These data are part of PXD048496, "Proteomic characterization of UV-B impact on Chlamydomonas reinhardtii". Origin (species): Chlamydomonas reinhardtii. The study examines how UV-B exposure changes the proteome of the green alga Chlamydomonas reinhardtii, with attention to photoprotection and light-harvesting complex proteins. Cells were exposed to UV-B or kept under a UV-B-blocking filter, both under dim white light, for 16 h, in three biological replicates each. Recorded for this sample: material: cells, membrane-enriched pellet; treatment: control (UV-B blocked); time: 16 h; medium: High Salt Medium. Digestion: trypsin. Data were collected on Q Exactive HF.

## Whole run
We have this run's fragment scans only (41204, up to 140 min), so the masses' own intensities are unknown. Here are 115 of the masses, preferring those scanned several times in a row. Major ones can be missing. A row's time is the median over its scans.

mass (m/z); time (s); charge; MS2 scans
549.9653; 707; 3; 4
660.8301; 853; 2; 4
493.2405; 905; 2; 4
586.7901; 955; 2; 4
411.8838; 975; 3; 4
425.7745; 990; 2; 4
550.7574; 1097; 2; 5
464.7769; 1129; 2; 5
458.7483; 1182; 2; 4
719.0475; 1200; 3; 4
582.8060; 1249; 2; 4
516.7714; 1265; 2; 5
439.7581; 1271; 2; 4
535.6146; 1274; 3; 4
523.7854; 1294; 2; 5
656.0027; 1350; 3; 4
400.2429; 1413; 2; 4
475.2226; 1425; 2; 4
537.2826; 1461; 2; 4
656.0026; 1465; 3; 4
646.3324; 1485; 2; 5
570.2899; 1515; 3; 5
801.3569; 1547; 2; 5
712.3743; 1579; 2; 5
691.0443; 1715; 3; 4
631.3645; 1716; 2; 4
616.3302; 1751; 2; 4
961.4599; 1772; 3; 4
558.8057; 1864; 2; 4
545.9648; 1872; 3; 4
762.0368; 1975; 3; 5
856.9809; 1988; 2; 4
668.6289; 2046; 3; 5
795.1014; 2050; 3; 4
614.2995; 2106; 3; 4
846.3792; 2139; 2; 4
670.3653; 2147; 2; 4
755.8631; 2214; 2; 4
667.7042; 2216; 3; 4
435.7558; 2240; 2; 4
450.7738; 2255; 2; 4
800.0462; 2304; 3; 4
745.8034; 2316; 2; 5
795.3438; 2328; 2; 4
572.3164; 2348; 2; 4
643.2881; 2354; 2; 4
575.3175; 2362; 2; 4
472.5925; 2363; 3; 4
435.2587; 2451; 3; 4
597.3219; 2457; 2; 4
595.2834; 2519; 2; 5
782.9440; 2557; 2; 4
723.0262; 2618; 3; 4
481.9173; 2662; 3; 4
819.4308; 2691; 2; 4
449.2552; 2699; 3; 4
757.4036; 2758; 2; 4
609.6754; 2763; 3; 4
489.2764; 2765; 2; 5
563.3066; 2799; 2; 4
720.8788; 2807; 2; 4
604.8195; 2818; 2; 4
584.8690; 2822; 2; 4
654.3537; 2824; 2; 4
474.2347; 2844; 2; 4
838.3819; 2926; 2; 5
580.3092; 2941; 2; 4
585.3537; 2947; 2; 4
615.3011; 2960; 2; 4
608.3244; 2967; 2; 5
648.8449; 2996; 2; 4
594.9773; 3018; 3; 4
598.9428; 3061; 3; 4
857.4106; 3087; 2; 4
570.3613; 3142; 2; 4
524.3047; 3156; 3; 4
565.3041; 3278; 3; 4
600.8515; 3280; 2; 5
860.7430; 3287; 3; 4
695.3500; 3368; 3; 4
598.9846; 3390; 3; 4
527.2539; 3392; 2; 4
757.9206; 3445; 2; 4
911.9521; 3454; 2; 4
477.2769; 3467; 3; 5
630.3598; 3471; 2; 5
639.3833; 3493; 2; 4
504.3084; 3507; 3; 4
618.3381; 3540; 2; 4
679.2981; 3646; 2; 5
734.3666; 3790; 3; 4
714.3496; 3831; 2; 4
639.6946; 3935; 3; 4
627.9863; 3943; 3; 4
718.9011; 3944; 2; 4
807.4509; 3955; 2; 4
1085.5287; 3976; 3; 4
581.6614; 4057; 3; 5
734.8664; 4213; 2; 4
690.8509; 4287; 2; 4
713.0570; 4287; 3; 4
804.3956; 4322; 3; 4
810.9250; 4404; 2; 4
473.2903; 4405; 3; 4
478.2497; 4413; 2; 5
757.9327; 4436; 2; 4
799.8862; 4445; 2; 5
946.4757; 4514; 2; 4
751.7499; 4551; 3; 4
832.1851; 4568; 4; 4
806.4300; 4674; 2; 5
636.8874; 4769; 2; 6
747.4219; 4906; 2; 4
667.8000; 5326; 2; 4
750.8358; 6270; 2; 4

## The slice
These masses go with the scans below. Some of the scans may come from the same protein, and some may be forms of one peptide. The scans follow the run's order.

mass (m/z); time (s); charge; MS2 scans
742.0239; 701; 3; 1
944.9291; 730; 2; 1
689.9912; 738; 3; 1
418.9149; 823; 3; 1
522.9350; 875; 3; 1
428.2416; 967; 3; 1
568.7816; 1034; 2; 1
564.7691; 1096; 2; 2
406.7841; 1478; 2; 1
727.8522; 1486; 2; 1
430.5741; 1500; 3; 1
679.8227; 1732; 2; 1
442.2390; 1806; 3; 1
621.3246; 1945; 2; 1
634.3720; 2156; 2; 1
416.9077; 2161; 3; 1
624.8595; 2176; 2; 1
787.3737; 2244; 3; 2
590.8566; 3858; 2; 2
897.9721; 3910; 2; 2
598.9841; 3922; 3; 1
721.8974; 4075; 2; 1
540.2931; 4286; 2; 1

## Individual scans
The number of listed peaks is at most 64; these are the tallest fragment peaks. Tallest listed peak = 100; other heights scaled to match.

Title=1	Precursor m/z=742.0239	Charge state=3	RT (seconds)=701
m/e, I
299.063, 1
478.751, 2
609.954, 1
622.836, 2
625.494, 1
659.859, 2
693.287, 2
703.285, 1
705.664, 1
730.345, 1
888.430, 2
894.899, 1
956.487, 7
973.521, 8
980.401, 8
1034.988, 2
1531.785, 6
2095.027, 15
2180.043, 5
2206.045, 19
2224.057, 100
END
Ion assignments: 478.75 = y9-NH3²⁺ | 622.84 = y12²⁺ | 693.29 = b5 | 888.43 = y17²⁺ | 956.49 = y9-NH3 | 973.52 = y9 | 980.40 = b8 | 1531.79 = y15 | 2095.03 = y19 | 2224.06 = p
Likeliest peptide: EYREDTGEVTAPGASQTTRR
Conf.: probable, 90%
Protein: Lipid desaturase domain-containing protein (CHLRE_16g673001v5, A0A2K3CVL1)

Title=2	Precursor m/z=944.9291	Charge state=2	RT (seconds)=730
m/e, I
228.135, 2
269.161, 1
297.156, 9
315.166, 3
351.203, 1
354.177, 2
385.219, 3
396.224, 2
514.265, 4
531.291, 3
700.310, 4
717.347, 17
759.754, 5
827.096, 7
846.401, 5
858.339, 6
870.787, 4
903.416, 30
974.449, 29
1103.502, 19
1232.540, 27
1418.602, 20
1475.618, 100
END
Ion assignments: 228.14 = b3 | 297.16 = b4-H2O | 315.17 = b4 | 385.22 = y3-H2O | 396.22 = b5-H2O | 514.27 = y4-NH3 | 531.29 = y4 | 717.35 = y6 | 846.40 = y7 | 903.42 = y8 | 974.45 = y9 | 1103.50 = y10 | 1232.54 = y11 | 1418.60 = y13 | 1475.62 = y14
Likeliest peptide: GAVSVGGEEEAGEGEQQQK
Conf.: confident, 99%
Protein: Uncharacterized protein (CHLRE_06g278169v5, A8J927)

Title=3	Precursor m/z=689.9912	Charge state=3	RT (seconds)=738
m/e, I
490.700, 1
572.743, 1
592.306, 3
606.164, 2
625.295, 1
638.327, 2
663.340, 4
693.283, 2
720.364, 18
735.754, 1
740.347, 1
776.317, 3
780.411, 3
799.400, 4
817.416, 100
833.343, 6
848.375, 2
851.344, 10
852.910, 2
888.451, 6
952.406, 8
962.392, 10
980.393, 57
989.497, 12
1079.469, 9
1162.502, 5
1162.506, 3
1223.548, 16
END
Relative to scan 1, this peptide measures about 156.10 Da lighter. The peaks in common include that scan's b5 and b8. Moved by the same mass: that scan's y9 to 817.42 (y8 here).
Ion assignments: 490.70 = b8²⁺ | 592.31 = y5 | 663.34 = y6 | 693.28 = b5 | 720.36 = y7 | 776.32 = b6-H2O | 799.40 = y8-H2O | 817.42 = y8 | 833.34 = b7-H2O | 851.34 = b7 | 888.45 = y9 | 962.39 = b8-H2O | 980.39 = b8 | 989.50 = y10 | 1079.47 = b9 | 1162.50 = b10-H2O
Likeliest peptide: EYREDTGEVTAPGASQTTR
Conf.: confident, 99%
Protein: Lipid desaturase domain-containing protein (CHLRE_16g673001v5, A0A2K3CVL1)

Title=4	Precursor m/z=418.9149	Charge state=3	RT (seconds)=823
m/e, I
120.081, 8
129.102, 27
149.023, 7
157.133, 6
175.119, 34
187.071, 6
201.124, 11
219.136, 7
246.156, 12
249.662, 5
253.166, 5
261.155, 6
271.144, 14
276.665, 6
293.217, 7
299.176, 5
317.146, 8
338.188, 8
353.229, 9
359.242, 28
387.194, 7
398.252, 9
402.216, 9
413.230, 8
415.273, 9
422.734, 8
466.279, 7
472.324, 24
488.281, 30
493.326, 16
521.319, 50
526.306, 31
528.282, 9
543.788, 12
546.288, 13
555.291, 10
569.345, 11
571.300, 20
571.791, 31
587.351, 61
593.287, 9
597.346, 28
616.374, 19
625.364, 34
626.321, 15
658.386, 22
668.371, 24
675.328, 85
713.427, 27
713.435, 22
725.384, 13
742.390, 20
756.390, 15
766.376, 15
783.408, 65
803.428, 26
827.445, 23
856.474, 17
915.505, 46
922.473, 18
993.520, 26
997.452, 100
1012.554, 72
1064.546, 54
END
Ion assignments: 175.12 = y1 | 246.16 = y2 | 253.17 = b2-NH3 | 299.18 = b5²⁺ | 359.24 = y3 | 398.25 = b3 | 472.32 = y4 | 526.31 = b4 | 569.35 = y5-H2O | 587.35 = y5 | 597.35 = b5 | 658.39 = y6 | 766.38 = b7-NH3 | 783.41 = b7
Likeliest peptide: IRQQAADLIAR
Conf.: confident, 99%
Protein: Uncharacterized protein (CHLRE_12g494100v5, A0A2K3D1T9)

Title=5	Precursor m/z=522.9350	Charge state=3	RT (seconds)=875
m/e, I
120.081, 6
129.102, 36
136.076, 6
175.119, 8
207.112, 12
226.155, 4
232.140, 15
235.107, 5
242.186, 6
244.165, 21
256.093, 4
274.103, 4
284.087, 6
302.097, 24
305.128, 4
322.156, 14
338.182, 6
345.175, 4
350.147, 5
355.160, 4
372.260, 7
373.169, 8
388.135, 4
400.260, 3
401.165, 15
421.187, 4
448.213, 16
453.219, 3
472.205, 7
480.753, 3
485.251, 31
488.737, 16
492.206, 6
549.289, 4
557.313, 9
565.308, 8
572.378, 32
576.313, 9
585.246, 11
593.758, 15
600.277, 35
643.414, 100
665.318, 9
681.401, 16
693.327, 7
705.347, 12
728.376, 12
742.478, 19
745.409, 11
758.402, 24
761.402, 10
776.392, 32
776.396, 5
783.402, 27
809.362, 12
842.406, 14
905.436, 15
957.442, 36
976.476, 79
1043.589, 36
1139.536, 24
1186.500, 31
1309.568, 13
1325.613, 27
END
Ion assignments: 136.08 = imm. Y | 175.12 = y1 | 232.14 = y2 | 242.19 = b2 | 256.09 = int. TN[+0.9840]G-H2O | 274.10 = int. TN[+0.9840]G | 345.18 = int. KTN[+0.9840] | 401.17 = int. AEAE | 421.19 = int. WYA | 448.21 = y4 | 453.22 = y8²⁺ | 488.74 = y9²⁺ | 576.31 = y5 | 705.35 = y6 | 776.39 = y7 | 905.44 = y8 | 976.48 = y9 | 1139.54 = y10 | 1325.61 = y11
Likeliest peptide: LKWYAEAEKTN[+0.9840]GR
Conf.: probable, 95%
Protein: Chlorophyll a-b binding protein, chloroplastic (Q8S567)

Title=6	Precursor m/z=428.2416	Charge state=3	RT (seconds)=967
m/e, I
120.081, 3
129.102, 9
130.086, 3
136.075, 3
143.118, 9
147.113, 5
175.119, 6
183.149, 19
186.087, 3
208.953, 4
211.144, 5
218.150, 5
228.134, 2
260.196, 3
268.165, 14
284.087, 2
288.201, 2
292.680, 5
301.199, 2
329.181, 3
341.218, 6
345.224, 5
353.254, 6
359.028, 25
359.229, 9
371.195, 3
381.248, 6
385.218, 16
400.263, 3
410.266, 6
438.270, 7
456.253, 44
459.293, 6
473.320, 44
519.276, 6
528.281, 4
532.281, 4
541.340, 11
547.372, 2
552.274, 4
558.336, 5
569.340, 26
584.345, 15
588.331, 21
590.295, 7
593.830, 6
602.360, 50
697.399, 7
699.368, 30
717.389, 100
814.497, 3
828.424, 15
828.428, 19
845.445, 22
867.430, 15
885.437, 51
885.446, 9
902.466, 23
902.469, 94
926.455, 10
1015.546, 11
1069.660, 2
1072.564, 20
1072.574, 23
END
Ion assignments: 129.10 = y1-H2O | 130.09 = y1-NH3 | 147.11 = y1 | 183.15 = a2 | 186.09 = int. GQ | 211.14 = b2 | 228.13 = int. GLG | 260.20 = y2 | 268.17 = b3 | 292.68 = y5-H2O²⁺ | 341.22 = int. LGLG | 353.25 = a4 | 381.25 = b4 | 438.27 = b5 | 456.25 = int. EGRL | 473.32 = y4 | 528.28 = y10-NH3²⁺ | 584.35 = y5-H2O | 602.36 = y5 | 717.39 = y6 | 828.42 = y7-NH3 | 845.45 = y7 | 885.45 = y8-NH3 | 902.47 = y8 | 1015.55 = y9 | 1072.57 = y10
Likeliest peptide: PLGLGQDEGRLK
Conf.: confident, 99%
Protein: Chlorophyll a-b binding protein, chloroplastic (Q8S567)

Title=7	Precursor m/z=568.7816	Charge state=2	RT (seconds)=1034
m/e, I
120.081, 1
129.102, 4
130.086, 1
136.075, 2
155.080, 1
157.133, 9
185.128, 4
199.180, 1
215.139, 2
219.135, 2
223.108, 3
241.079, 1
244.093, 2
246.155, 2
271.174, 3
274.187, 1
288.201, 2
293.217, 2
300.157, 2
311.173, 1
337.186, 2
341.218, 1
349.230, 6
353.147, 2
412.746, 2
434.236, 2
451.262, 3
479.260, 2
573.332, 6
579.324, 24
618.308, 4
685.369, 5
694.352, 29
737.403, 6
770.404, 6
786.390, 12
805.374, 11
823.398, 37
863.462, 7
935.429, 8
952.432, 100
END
Ion assignments: 136.08 = imm. Y | 157.13 = a2 | 185.13 = b2 | 244.09 = int. DQ | 271.17 = y2-NH3 | 288.20 = y2 | 434.24 = y3-NH3 | 451.26 = y3 | 579.32 = y4 | 694.35 = y5 | 805.37 = y6-H2O | 823.40 = y6 | 952.43 = y7
Likeliest peptide: ALEEDQYIR
Conf.: confident, 99%
Protein: AAA+ ATPase domain-containing protein (CHLRE_13g603225v5, A0A2K3D1A4)

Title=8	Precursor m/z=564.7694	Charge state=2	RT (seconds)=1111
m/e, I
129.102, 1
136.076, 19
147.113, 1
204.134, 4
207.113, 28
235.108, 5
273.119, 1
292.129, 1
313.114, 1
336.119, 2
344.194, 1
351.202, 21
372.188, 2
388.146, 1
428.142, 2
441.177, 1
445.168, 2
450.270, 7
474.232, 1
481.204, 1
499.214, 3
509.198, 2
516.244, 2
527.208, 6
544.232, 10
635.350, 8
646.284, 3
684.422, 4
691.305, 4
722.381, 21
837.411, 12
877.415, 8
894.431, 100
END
Ion assignments: no assignments
Likeliest peptide: unidentified

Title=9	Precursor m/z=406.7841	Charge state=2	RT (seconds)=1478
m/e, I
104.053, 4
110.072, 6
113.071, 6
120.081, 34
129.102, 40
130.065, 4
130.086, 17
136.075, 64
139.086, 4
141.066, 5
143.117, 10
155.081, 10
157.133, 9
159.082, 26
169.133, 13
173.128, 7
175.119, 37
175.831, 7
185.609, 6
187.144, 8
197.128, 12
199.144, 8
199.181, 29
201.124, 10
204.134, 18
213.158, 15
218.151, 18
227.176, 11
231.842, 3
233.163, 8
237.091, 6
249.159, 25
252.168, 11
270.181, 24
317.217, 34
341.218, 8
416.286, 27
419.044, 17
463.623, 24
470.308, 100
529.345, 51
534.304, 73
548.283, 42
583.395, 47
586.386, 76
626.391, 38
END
Ion assignments: 129.10 = y1-H2O | 130.09 = y1-NH3 | 199.18 = a2 | 201.12 = y2-NH3 | 218.15 = y2 | 227.18 = b2 | 270.18 = int. AVV | 317.22 = y3 | 416.29 = y4 | 586.39 = y6
Likeliest peptide: LLAVVVAK
Conf.: probable, 95%
Protein: Importin N-terminal domain-containing protein (CHLRE_02g084650v5, A0A2K3E0S6)

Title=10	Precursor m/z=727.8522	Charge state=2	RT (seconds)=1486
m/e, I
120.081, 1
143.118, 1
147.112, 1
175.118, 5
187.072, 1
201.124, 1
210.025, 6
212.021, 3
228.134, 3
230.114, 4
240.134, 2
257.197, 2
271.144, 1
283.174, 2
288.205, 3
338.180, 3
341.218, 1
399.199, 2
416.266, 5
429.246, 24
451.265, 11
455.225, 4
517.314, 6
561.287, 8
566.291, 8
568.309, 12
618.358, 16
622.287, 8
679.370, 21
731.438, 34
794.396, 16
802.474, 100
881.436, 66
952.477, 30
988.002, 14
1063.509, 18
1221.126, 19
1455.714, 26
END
Ion assignments: 143.12 = a2 | 175.12 = y1 | 228.13 = b3 | 338.18 = y2 | 451.27 = y3 | 566.29 = y4 | 679.37 = y5 | 794.40 = y6 | 881.44 = y7 | 952.48 = y8 | 1063.51 = y9-NH3
Likeliest peptide: LGGM[+15.9949]QASDIDIYR
Conf.: confident, 99%
Protein: ATP-dependent Clp protease proteolytic subunit (CHLRE_03g204350v5, A8IXD6)

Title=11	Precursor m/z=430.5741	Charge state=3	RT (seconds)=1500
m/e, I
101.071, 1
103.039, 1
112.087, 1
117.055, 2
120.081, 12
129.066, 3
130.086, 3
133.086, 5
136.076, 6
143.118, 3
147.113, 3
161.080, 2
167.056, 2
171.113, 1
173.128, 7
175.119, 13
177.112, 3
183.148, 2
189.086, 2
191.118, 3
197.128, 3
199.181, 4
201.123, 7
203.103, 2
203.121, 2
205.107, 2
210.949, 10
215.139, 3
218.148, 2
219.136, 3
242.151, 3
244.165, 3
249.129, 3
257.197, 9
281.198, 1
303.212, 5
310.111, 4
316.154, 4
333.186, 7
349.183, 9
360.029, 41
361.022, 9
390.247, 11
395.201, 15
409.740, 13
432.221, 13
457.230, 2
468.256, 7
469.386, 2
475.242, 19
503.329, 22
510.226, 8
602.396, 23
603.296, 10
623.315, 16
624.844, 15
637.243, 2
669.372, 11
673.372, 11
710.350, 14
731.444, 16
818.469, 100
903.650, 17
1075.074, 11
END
Ion assignments: 101.07 = a2 | 112.09 = imm. R-NH3 | 129.07 = b2 | 175.12 = y1 | 303.21 = y2 | 390.25 = y3 | 409.74 = y7²⁺ | 503.33 = y4 | 602.40 = y5 | 731.44 = y6 | 818.47 = y7
Likeliest peptide: AGETLSEVLSKR
Conf.: confident, 99%
Protein: LysM domain-containing protein (CHLRE_09g393765v5, A8J094)

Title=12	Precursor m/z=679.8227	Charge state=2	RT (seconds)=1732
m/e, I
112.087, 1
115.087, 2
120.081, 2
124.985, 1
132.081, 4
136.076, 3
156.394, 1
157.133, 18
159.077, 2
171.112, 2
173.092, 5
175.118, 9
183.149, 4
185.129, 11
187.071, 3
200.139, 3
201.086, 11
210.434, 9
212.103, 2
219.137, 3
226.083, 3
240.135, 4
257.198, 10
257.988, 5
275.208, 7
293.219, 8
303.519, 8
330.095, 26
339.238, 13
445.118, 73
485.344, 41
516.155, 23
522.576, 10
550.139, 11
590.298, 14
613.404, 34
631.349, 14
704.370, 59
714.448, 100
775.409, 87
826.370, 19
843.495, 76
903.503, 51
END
Ion assignments: 159.08 = int. TG | 173.09 = int. AE-CO | 187.07 = int. DA | 201.09 = int. AE | 257.20 = y2-H2O | 275.21 = y2 | 330.10 = b2 | 339.24 = int. PIK | 445.12 = b3 | 485.34 = y4 | 516.16 = b4 | 613.40 = y6 | 714.45 = y7 | 843.50 = y8
Likeliest peptide: C[+39.9949]WDAETGAPIKK
Conf.: likely, 75%
Protein: Uncharacterized protein (CHLRE_06g255400v5, A0A2K3DMA3), if the peptide is right

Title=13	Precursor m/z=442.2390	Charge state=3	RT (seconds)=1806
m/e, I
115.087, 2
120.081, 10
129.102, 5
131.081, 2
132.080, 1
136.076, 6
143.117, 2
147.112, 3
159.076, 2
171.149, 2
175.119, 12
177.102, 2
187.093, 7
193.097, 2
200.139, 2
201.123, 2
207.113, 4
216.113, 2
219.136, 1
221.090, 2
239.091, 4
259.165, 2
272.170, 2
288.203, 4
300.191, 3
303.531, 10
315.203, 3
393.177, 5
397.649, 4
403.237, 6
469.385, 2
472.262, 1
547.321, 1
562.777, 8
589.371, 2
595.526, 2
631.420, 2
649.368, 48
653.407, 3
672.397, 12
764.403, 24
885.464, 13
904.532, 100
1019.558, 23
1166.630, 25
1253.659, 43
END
Ion assignments: 120.08 = imm. F | 131.08 = a2 | 136.08 = imm. Y | 159.08 = b2 | 175.12 = y1 | 288.20 = y2 | 403.24 = y6²⁺ | 649.37 = y5 | 904.53 = y7 | 1019.56 = y8 | 1166.63 = y9 | 1253.66 = y10
Likeliest peptide: ASFDVRPYTLR
Conf.: confident, 99%
Protein: LysM domain-containing protein (CHLRE_09g393765v5, A8J094)

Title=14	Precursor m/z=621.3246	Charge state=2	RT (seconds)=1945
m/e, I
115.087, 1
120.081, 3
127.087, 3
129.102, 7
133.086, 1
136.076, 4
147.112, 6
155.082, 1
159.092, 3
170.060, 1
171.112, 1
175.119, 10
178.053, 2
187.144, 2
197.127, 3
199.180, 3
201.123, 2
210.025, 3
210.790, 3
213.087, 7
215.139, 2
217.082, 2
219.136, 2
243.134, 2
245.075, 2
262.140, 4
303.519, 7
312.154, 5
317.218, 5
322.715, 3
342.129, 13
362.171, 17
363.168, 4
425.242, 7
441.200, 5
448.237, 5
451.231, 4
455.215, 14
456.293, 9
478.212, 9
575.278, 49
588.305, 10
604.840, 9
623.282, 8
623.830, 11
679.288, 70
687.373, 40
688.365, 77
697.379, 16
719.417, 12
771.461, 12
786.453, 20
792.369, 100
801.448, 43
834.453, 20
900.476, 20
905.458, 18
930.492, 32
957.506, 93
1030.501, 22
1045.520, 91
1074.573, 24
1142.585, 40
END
Ion assignments: 175.12 = y1 | 197.13 = b2 | 312.15 = b3 | 342.13 = int. PDE | 441.20 = b4 | 455.22 = int. PDEL | 575.28 = y5 | 688.37 = y6 | 801.45 = y7 | 930.49 = y8 | 1045.52 = y9
Likeliest peptide: VPDELLAEAER
Conf.: confident, 99%
Protein: Proteasome subunit alpha type-3 (CHLRE_14g619550v5, A8HP17)

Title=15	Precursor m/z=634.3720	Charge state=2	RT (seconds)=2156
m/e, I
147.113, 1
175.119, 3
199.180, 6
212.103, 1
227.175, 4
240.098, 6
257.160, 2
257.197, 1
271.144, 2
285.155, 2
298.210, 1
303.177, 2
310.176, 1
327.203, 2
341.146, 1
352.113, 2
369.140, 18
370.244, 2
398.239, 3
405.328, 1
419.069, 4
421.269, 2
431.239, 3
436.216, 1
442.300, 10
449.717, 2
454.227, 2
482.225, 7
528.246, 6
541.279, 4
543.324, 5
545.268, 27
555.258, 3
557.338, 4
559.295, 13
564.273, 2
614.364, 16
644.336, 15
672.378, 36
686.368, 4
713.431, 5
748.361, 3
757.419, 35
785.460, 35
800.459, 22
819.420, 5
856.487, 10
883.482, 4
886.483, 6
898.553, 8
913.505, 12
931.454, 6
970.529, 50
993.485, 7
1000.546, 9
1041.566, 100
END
Ion assignments: 175.12 = y1 | 199.18 = a2 | 227.18 = b2 | 285.16 = int. AGGV | 298.21 = b3 | 327.20 = int. GGVL | 545.27 = y5 | 644.34 = y6 | 757.42 = y7 | 856.49 = y8 | 913.51 = y9 | 970.53 = y10 | 1041.57 = y11
Likeliest peptide: LLAGGVLVPSGER
Conf.: confident, 99%
Protein: Aldehyde dehydrogenase domain-containing protein (CHLRE_01g033350v5, A0A2K3E6W5)

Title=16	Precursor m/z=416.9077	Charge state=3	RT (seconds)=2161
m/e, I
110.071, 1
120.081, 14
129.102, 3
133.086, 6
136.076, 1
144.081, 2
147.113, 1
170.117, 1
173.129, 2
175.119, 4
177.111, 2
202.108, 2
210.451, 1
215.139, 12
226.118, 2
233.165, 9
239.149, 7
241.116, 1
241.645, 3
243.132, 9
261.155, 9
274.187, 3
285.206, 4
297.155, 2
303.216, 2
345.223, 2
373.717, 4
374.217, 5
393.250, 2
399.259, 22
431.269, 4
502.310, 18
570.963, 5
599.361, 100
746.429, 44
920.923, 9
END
Ion assignments: 120.08 = imm. F | 175.12 = y1 | 215.14 = int. IE-CO | 233.17 = a2 | 243.13 = int. IE | 261.16 = b2 | 297.16 = int. PAQ | 303.22 = y2 | 373.72 = y6²⁺ | 431.27 = y3 | 502.31 = y4 | 599.36 = y5 | 746.43 = y6
Likeliest peptide: FIEIFPAQKR
Conf.: confident, 99%
Protein: RRM domain-containing protein (CHLRE_17g741850v5, A8JE98)

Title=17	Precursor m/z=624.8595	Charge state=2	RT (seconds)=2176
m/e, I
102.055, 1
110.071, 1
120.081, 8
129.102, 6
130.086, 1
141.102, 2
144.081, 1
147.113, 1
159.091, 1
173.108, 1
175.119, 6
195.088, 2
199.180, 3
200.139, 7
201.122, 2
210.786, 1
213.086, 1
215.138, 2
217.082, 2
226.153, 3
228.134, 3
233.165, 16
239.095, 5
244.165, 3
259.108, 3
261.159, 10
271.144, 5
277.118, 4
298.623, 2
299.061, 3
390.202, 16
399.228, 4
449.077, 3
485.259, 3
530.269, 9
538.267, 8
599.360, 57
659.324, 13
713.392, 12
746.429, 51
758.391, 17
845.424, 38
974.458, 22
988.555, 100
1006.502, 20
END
The same neutral mass as scan 16, in a different charge state and at about the same time. Recurring here: scan 16's b2, y1, y5 and y6.
Ion assignments: 102.06 = imm. E | 120.08 = imm. F | 175.12 = y1 | 233.17 = a2 | 261.16 = b2 | 390.20 = b3 | 599.36 = y5 | 746.43 = y6 | 988.56 = y8
Likeliest peptide: FIEIFPAQKR
Conf.: probable, 95%
Protein: RRM domain-containing protein (CHLRE_17g741850v5, A8JE98)

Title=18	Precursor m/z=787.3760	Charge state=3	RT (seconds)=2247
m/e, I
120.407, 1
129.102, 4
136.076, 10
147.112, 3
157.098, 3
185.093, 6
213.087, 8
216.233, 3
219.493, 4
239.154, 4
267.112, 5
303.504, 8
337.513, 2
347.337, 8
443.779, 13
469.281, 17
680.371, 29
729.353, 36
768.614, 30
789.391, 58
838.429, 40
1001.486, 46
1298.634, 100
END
Ion assignments: 129.10 = y1-H2O | 136.08 = imm. Y | 147.11 = y1 | 185.09 = int. PD-CO | 213.09 = int. PD | 680.37 = y5 | 838.43 = y7 | 1001.49 = y8 | 1298.63 = y11
Likeliest peptide: VYPDVC[+57.0215]EKAPAEYSAYEQLK
Conf.: probable, 90%
Protein: non-specific serine/threonine protein kinase (CHLRE_14g619166v5, A0A2K3CXV1)

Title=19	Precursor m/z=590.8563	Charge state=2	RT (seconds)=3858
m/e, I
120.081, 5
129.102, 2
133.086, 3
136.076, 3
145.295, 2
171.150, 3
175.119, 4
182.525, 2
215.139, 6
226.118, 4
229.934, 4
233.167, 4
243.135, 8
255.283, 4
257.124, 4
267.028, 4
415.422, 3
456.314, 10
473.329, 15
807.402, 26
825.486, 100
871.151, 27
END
Ion assignments: 175.12 = y1 | 215.14 = a2 | 243.14 = b2 | 257.12 = int. NAA | 825.49 = y8
Likeliest peptide: ELLPNAAALLR
Conf.: probable, 90%
Protein: Importin N-terminal domain-containing protein (CHLRE_02g084650v5, A0A2K3E0S6)

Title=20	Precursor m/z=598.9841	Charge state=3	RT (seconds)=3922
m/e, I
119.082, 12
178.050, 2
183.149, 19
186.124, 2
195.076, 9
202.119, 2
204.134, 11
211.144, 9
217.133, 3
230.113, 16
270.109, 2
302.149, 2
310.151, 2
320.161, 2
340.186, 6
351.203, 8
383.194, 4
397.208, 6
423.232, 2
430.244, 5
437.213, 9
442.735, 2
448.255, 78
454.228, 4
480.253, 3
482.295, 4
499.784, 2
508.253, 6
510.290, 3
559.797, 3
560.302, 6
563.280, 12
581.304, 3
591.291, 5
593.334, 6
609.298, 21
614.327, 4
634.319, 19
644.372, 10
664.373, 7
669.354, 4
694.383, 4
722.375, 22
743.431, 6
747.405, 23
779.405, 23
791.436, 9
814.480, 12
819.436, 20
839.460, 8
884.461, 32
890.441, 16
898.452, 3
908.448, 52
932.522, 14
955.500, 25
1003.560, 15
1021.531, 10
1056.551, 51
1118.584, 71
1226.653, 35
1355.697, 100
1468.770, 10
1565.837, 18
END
Ion assignments: 183.15 = int. PI-CO | 186.12 = y2-H2O | 202.12 = a2 | 204.13 = y2 | 211.14 = int. PI | 230.11 = b2 | 302.15 = int. PFG | 310.15 = int. TAH | 340.19 = int. PIE | 351.20 = y3 | 397.21 = int. PIEG | 423.23 = int. LTAH | 430.24 = y4-H2O | 437.21 = int. HLAD | 442.74 = y8²⁺ | 448.26 = y4 | 510.29 = int. PIEGL | 563.28 = y5 | 634.32 = y6 | 722.38 = b7-NH3 | 747.41 = y7 | 884.46 = y8 | 955.50 = y9 | 1056.55 = y10 | 1226.65 = y12 | 1355.70 = y13 | 1468.77 = y14 | 1565.84 = y15
Likeliest peptide: TQPIEGLTAHLADPFGK
Conf.: confident, 99%
Protein: Chlorophyll a-b binding protein, chloroplastic (Q8S567)

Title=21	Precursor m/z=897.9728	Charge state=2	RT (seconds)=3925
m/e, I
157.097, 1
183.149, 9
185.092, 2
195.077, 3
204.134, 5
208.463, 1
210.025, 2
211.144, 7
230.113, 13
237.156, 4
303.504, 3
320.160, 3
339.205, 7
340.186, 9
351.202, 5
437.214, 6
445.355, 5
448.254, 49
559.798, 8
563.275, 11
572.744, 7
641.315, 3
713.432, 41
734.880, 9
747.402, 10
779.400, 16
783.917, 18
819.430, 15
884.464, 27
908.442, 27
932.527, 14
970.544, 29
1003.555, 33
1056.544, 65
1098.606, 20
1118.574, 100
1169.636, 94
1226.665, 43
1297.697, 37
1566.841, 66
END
Same neutral mass as scan 20, in a different charge state and at about the same time. Recurring here: scan 20's y2, y3, y4, y5, y7, y8, y10 and y12.
Ion assignments: 204.13 = y2 | 230.11 = b2 | 339.21 = int. QPI | 340.19 = int. PIE | 351.20 = y3 | 437.21 = int. HLAD | 448.25 = y4 | 563.28 = y5 | 734.88 = y14²⁺ | 747.40 = y7 | 884.46 = y8 | 1056.54 = y10 | 1169.64 = y11 | 1226.67 = y12
Likeliest peptide: TQPIEGLTAHLADPFGK
Conf.: confident, 99%
Protein: Chlorophyll a-b binding protein, chloroplastic (Q8S567)

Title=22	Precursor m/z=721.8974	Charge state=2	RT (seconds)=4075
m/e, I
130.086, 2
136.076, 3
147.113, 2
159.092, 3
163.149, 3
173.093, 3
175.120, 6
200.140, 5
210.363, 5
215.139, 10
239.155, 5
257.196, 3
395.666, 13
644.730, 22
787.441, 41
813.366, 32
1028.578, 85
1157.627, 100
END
Ion assignments: 173.09 = b2 | 175.12 = y1 | 787.44 = y7 | 1028.58 = y9 | 1157.63 = y10
Likeliest peptide: TAIEQLLEVEAAR
Conf.: probable, 90%
Protein: diphthine methyl ester synthase (CHLRE_05g233300v5, A0A2K3DRT9)

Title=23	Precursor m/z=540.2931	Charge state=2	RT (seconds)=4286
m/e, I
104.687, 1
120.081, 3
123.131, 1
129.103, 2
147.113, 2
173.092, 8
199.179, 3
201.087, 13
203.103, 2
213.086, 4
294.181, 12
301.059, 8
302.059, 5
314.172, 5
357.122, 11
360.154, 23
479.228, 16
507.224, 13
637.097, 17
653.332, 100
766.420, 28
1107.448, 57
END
Ion assignments: 120.08 = imm. F | 129.10 = y1-H2O | 147.11 = y1 | 173.09 = a2 | 201.09 = b2 | 213.09 = int. PD | 294.18 = y2 | 314.17 = b3 | 360.15 = int. PDF | 507.22 = int. PDFF | 653.33 = y5 | 766.42 = y6
Likeliest peptide: AEILPDFFK
Conf.: confident, 99%
Protein: Uncharacterized protein (CHLRE_12g494100v5, A0A2K3D1T9)

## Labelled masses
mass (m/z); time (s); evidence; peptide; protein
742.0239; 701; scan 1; EYREDTGEVTAPGASQTTRR; Lipid desaturase domain-containing protein (A0A2K3CVL1)
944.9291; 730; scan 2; GAVSVGGEEEAGEGEQQQK; Uncharacterized protein (A8J927)
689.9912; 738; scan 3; EYREDTGEVTAPGASQTTR; Lipid desaturase domain-containing protein (A0A2K3CVL1)
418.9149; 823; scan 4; IRQQAADLIAR; Uncharacterized protein (A0A2K3D1T9)
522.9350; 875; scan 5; LKWYAEAEKTN[+0.9840]GR; Chlorophyll a-b binding protein, chloroplastic (Q8S567)
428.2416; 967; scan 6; PLGLGQDEGRLK; Chlorophyll a-b binding protein, chloroplastic (Q8S567)
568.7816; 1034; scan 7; ALEEDQYIR; AAA+ ATPase domain-containing protein (A0A2K3D1A4)
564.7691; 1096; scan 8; unlabelled; -
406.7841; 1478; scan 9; LLAVVVAK; Importin N-terminal domain-containing protein (A0A2K3E0S6)
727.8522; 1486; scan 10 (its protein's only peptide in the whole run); LGGM[+15.9949]QASDIDIYR; ATP-dependent Clp protease proteolytic subunit (A8IXD6) (rests on one peptide)
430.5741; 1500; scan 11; AGETLSEVLSKR; LysM domain-containing protein (A8J094)
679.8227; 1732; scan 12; C[+39.9949]WDAETGAPIKK (uncertain); Uncharacterized protein (A0A2K3DMA3), if the peptide is right
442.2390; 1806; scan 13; ASFDVRPYTLR; LysM domain-containing protein (A8J094)
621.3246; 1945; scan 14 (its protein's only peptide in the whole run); VPDELLAEAER; Proteasome subunit alpha type-3 (A8HP17) (rests on one peptide)
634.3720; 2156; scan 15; LLAGGVLVPSGER; Aldehyde dehydrogenase domain-containing protein (A0A2K3E6W5)
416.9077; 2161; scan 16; FIEIFPAQKR; RRM domain-containing protein (A8JE98)
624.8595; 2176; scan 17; FIEIFPAQKR; RRM domain-containing protein (A8JE98)
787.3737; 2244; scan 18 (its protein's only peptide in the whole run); VYPDVC[+57.0215]EKAPAEYSAYEQLK; non-specific serine/threonine protein kinase (A0A2K3CXV1) (rests on one peptide)
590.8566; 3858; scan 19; ELLPNAAALLR; Importin N-terminal domain-containing protein (A0A2K3E0S6)
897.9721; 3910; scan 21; TQPIEGLTAHLADPFGK; Chlorophyll a-b binding protein, chloroplastic (Q8S567)
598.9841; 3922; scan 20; TQPIEGLTAHLADPFGK; Chlorophyll a-b binding protein, chloroplastic (Q8S567)
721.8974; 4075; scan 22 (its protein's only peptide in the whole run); TAIEQLLEVEAAR; diphthine methyl ester synthase (A0A2K3DRT9) (rests on one peptide)
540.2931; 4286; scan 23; AEILPDFFK; Uncharacterized protein (A0A2K3D1T9)

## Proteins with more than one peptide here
- Scans 1 and 3: 2 peptides of Lipid desaturase domain-containing protein (CHLRE_16g673001v5, A0A2K3CVL1). These scans cover residues 43-62 of its 444 residues.
- Scans 4 and 23: 2 peptides of Uncharacterized protein (CHLRE_12g494100v5, A0A2K3D1T9). These scans cover residues 809-817 and 949-959 of its 1321 residues.
- Scans 5, 6, 20 and 21: 3 peptides of Chlorophyll a-b binding protein, chloroplastic (Q8S567). These scans cover residues 53-75 and 181-197 of its 222 residues.
- Scans 9 and 19: 2 peptides of Importin N-terminal domain-containing protein (CHLRE_02g084650v5, A0A2K3E0S6). These scans cover residues 85-92 and 943-953 of its 1377 residues.
- Scans 11 and 13: 2 peptides of LysM domain-containing protein (CHLRE_09g393765v5, A8J094). These scans cover residues 27-37 and 103-114 of its 202 residues.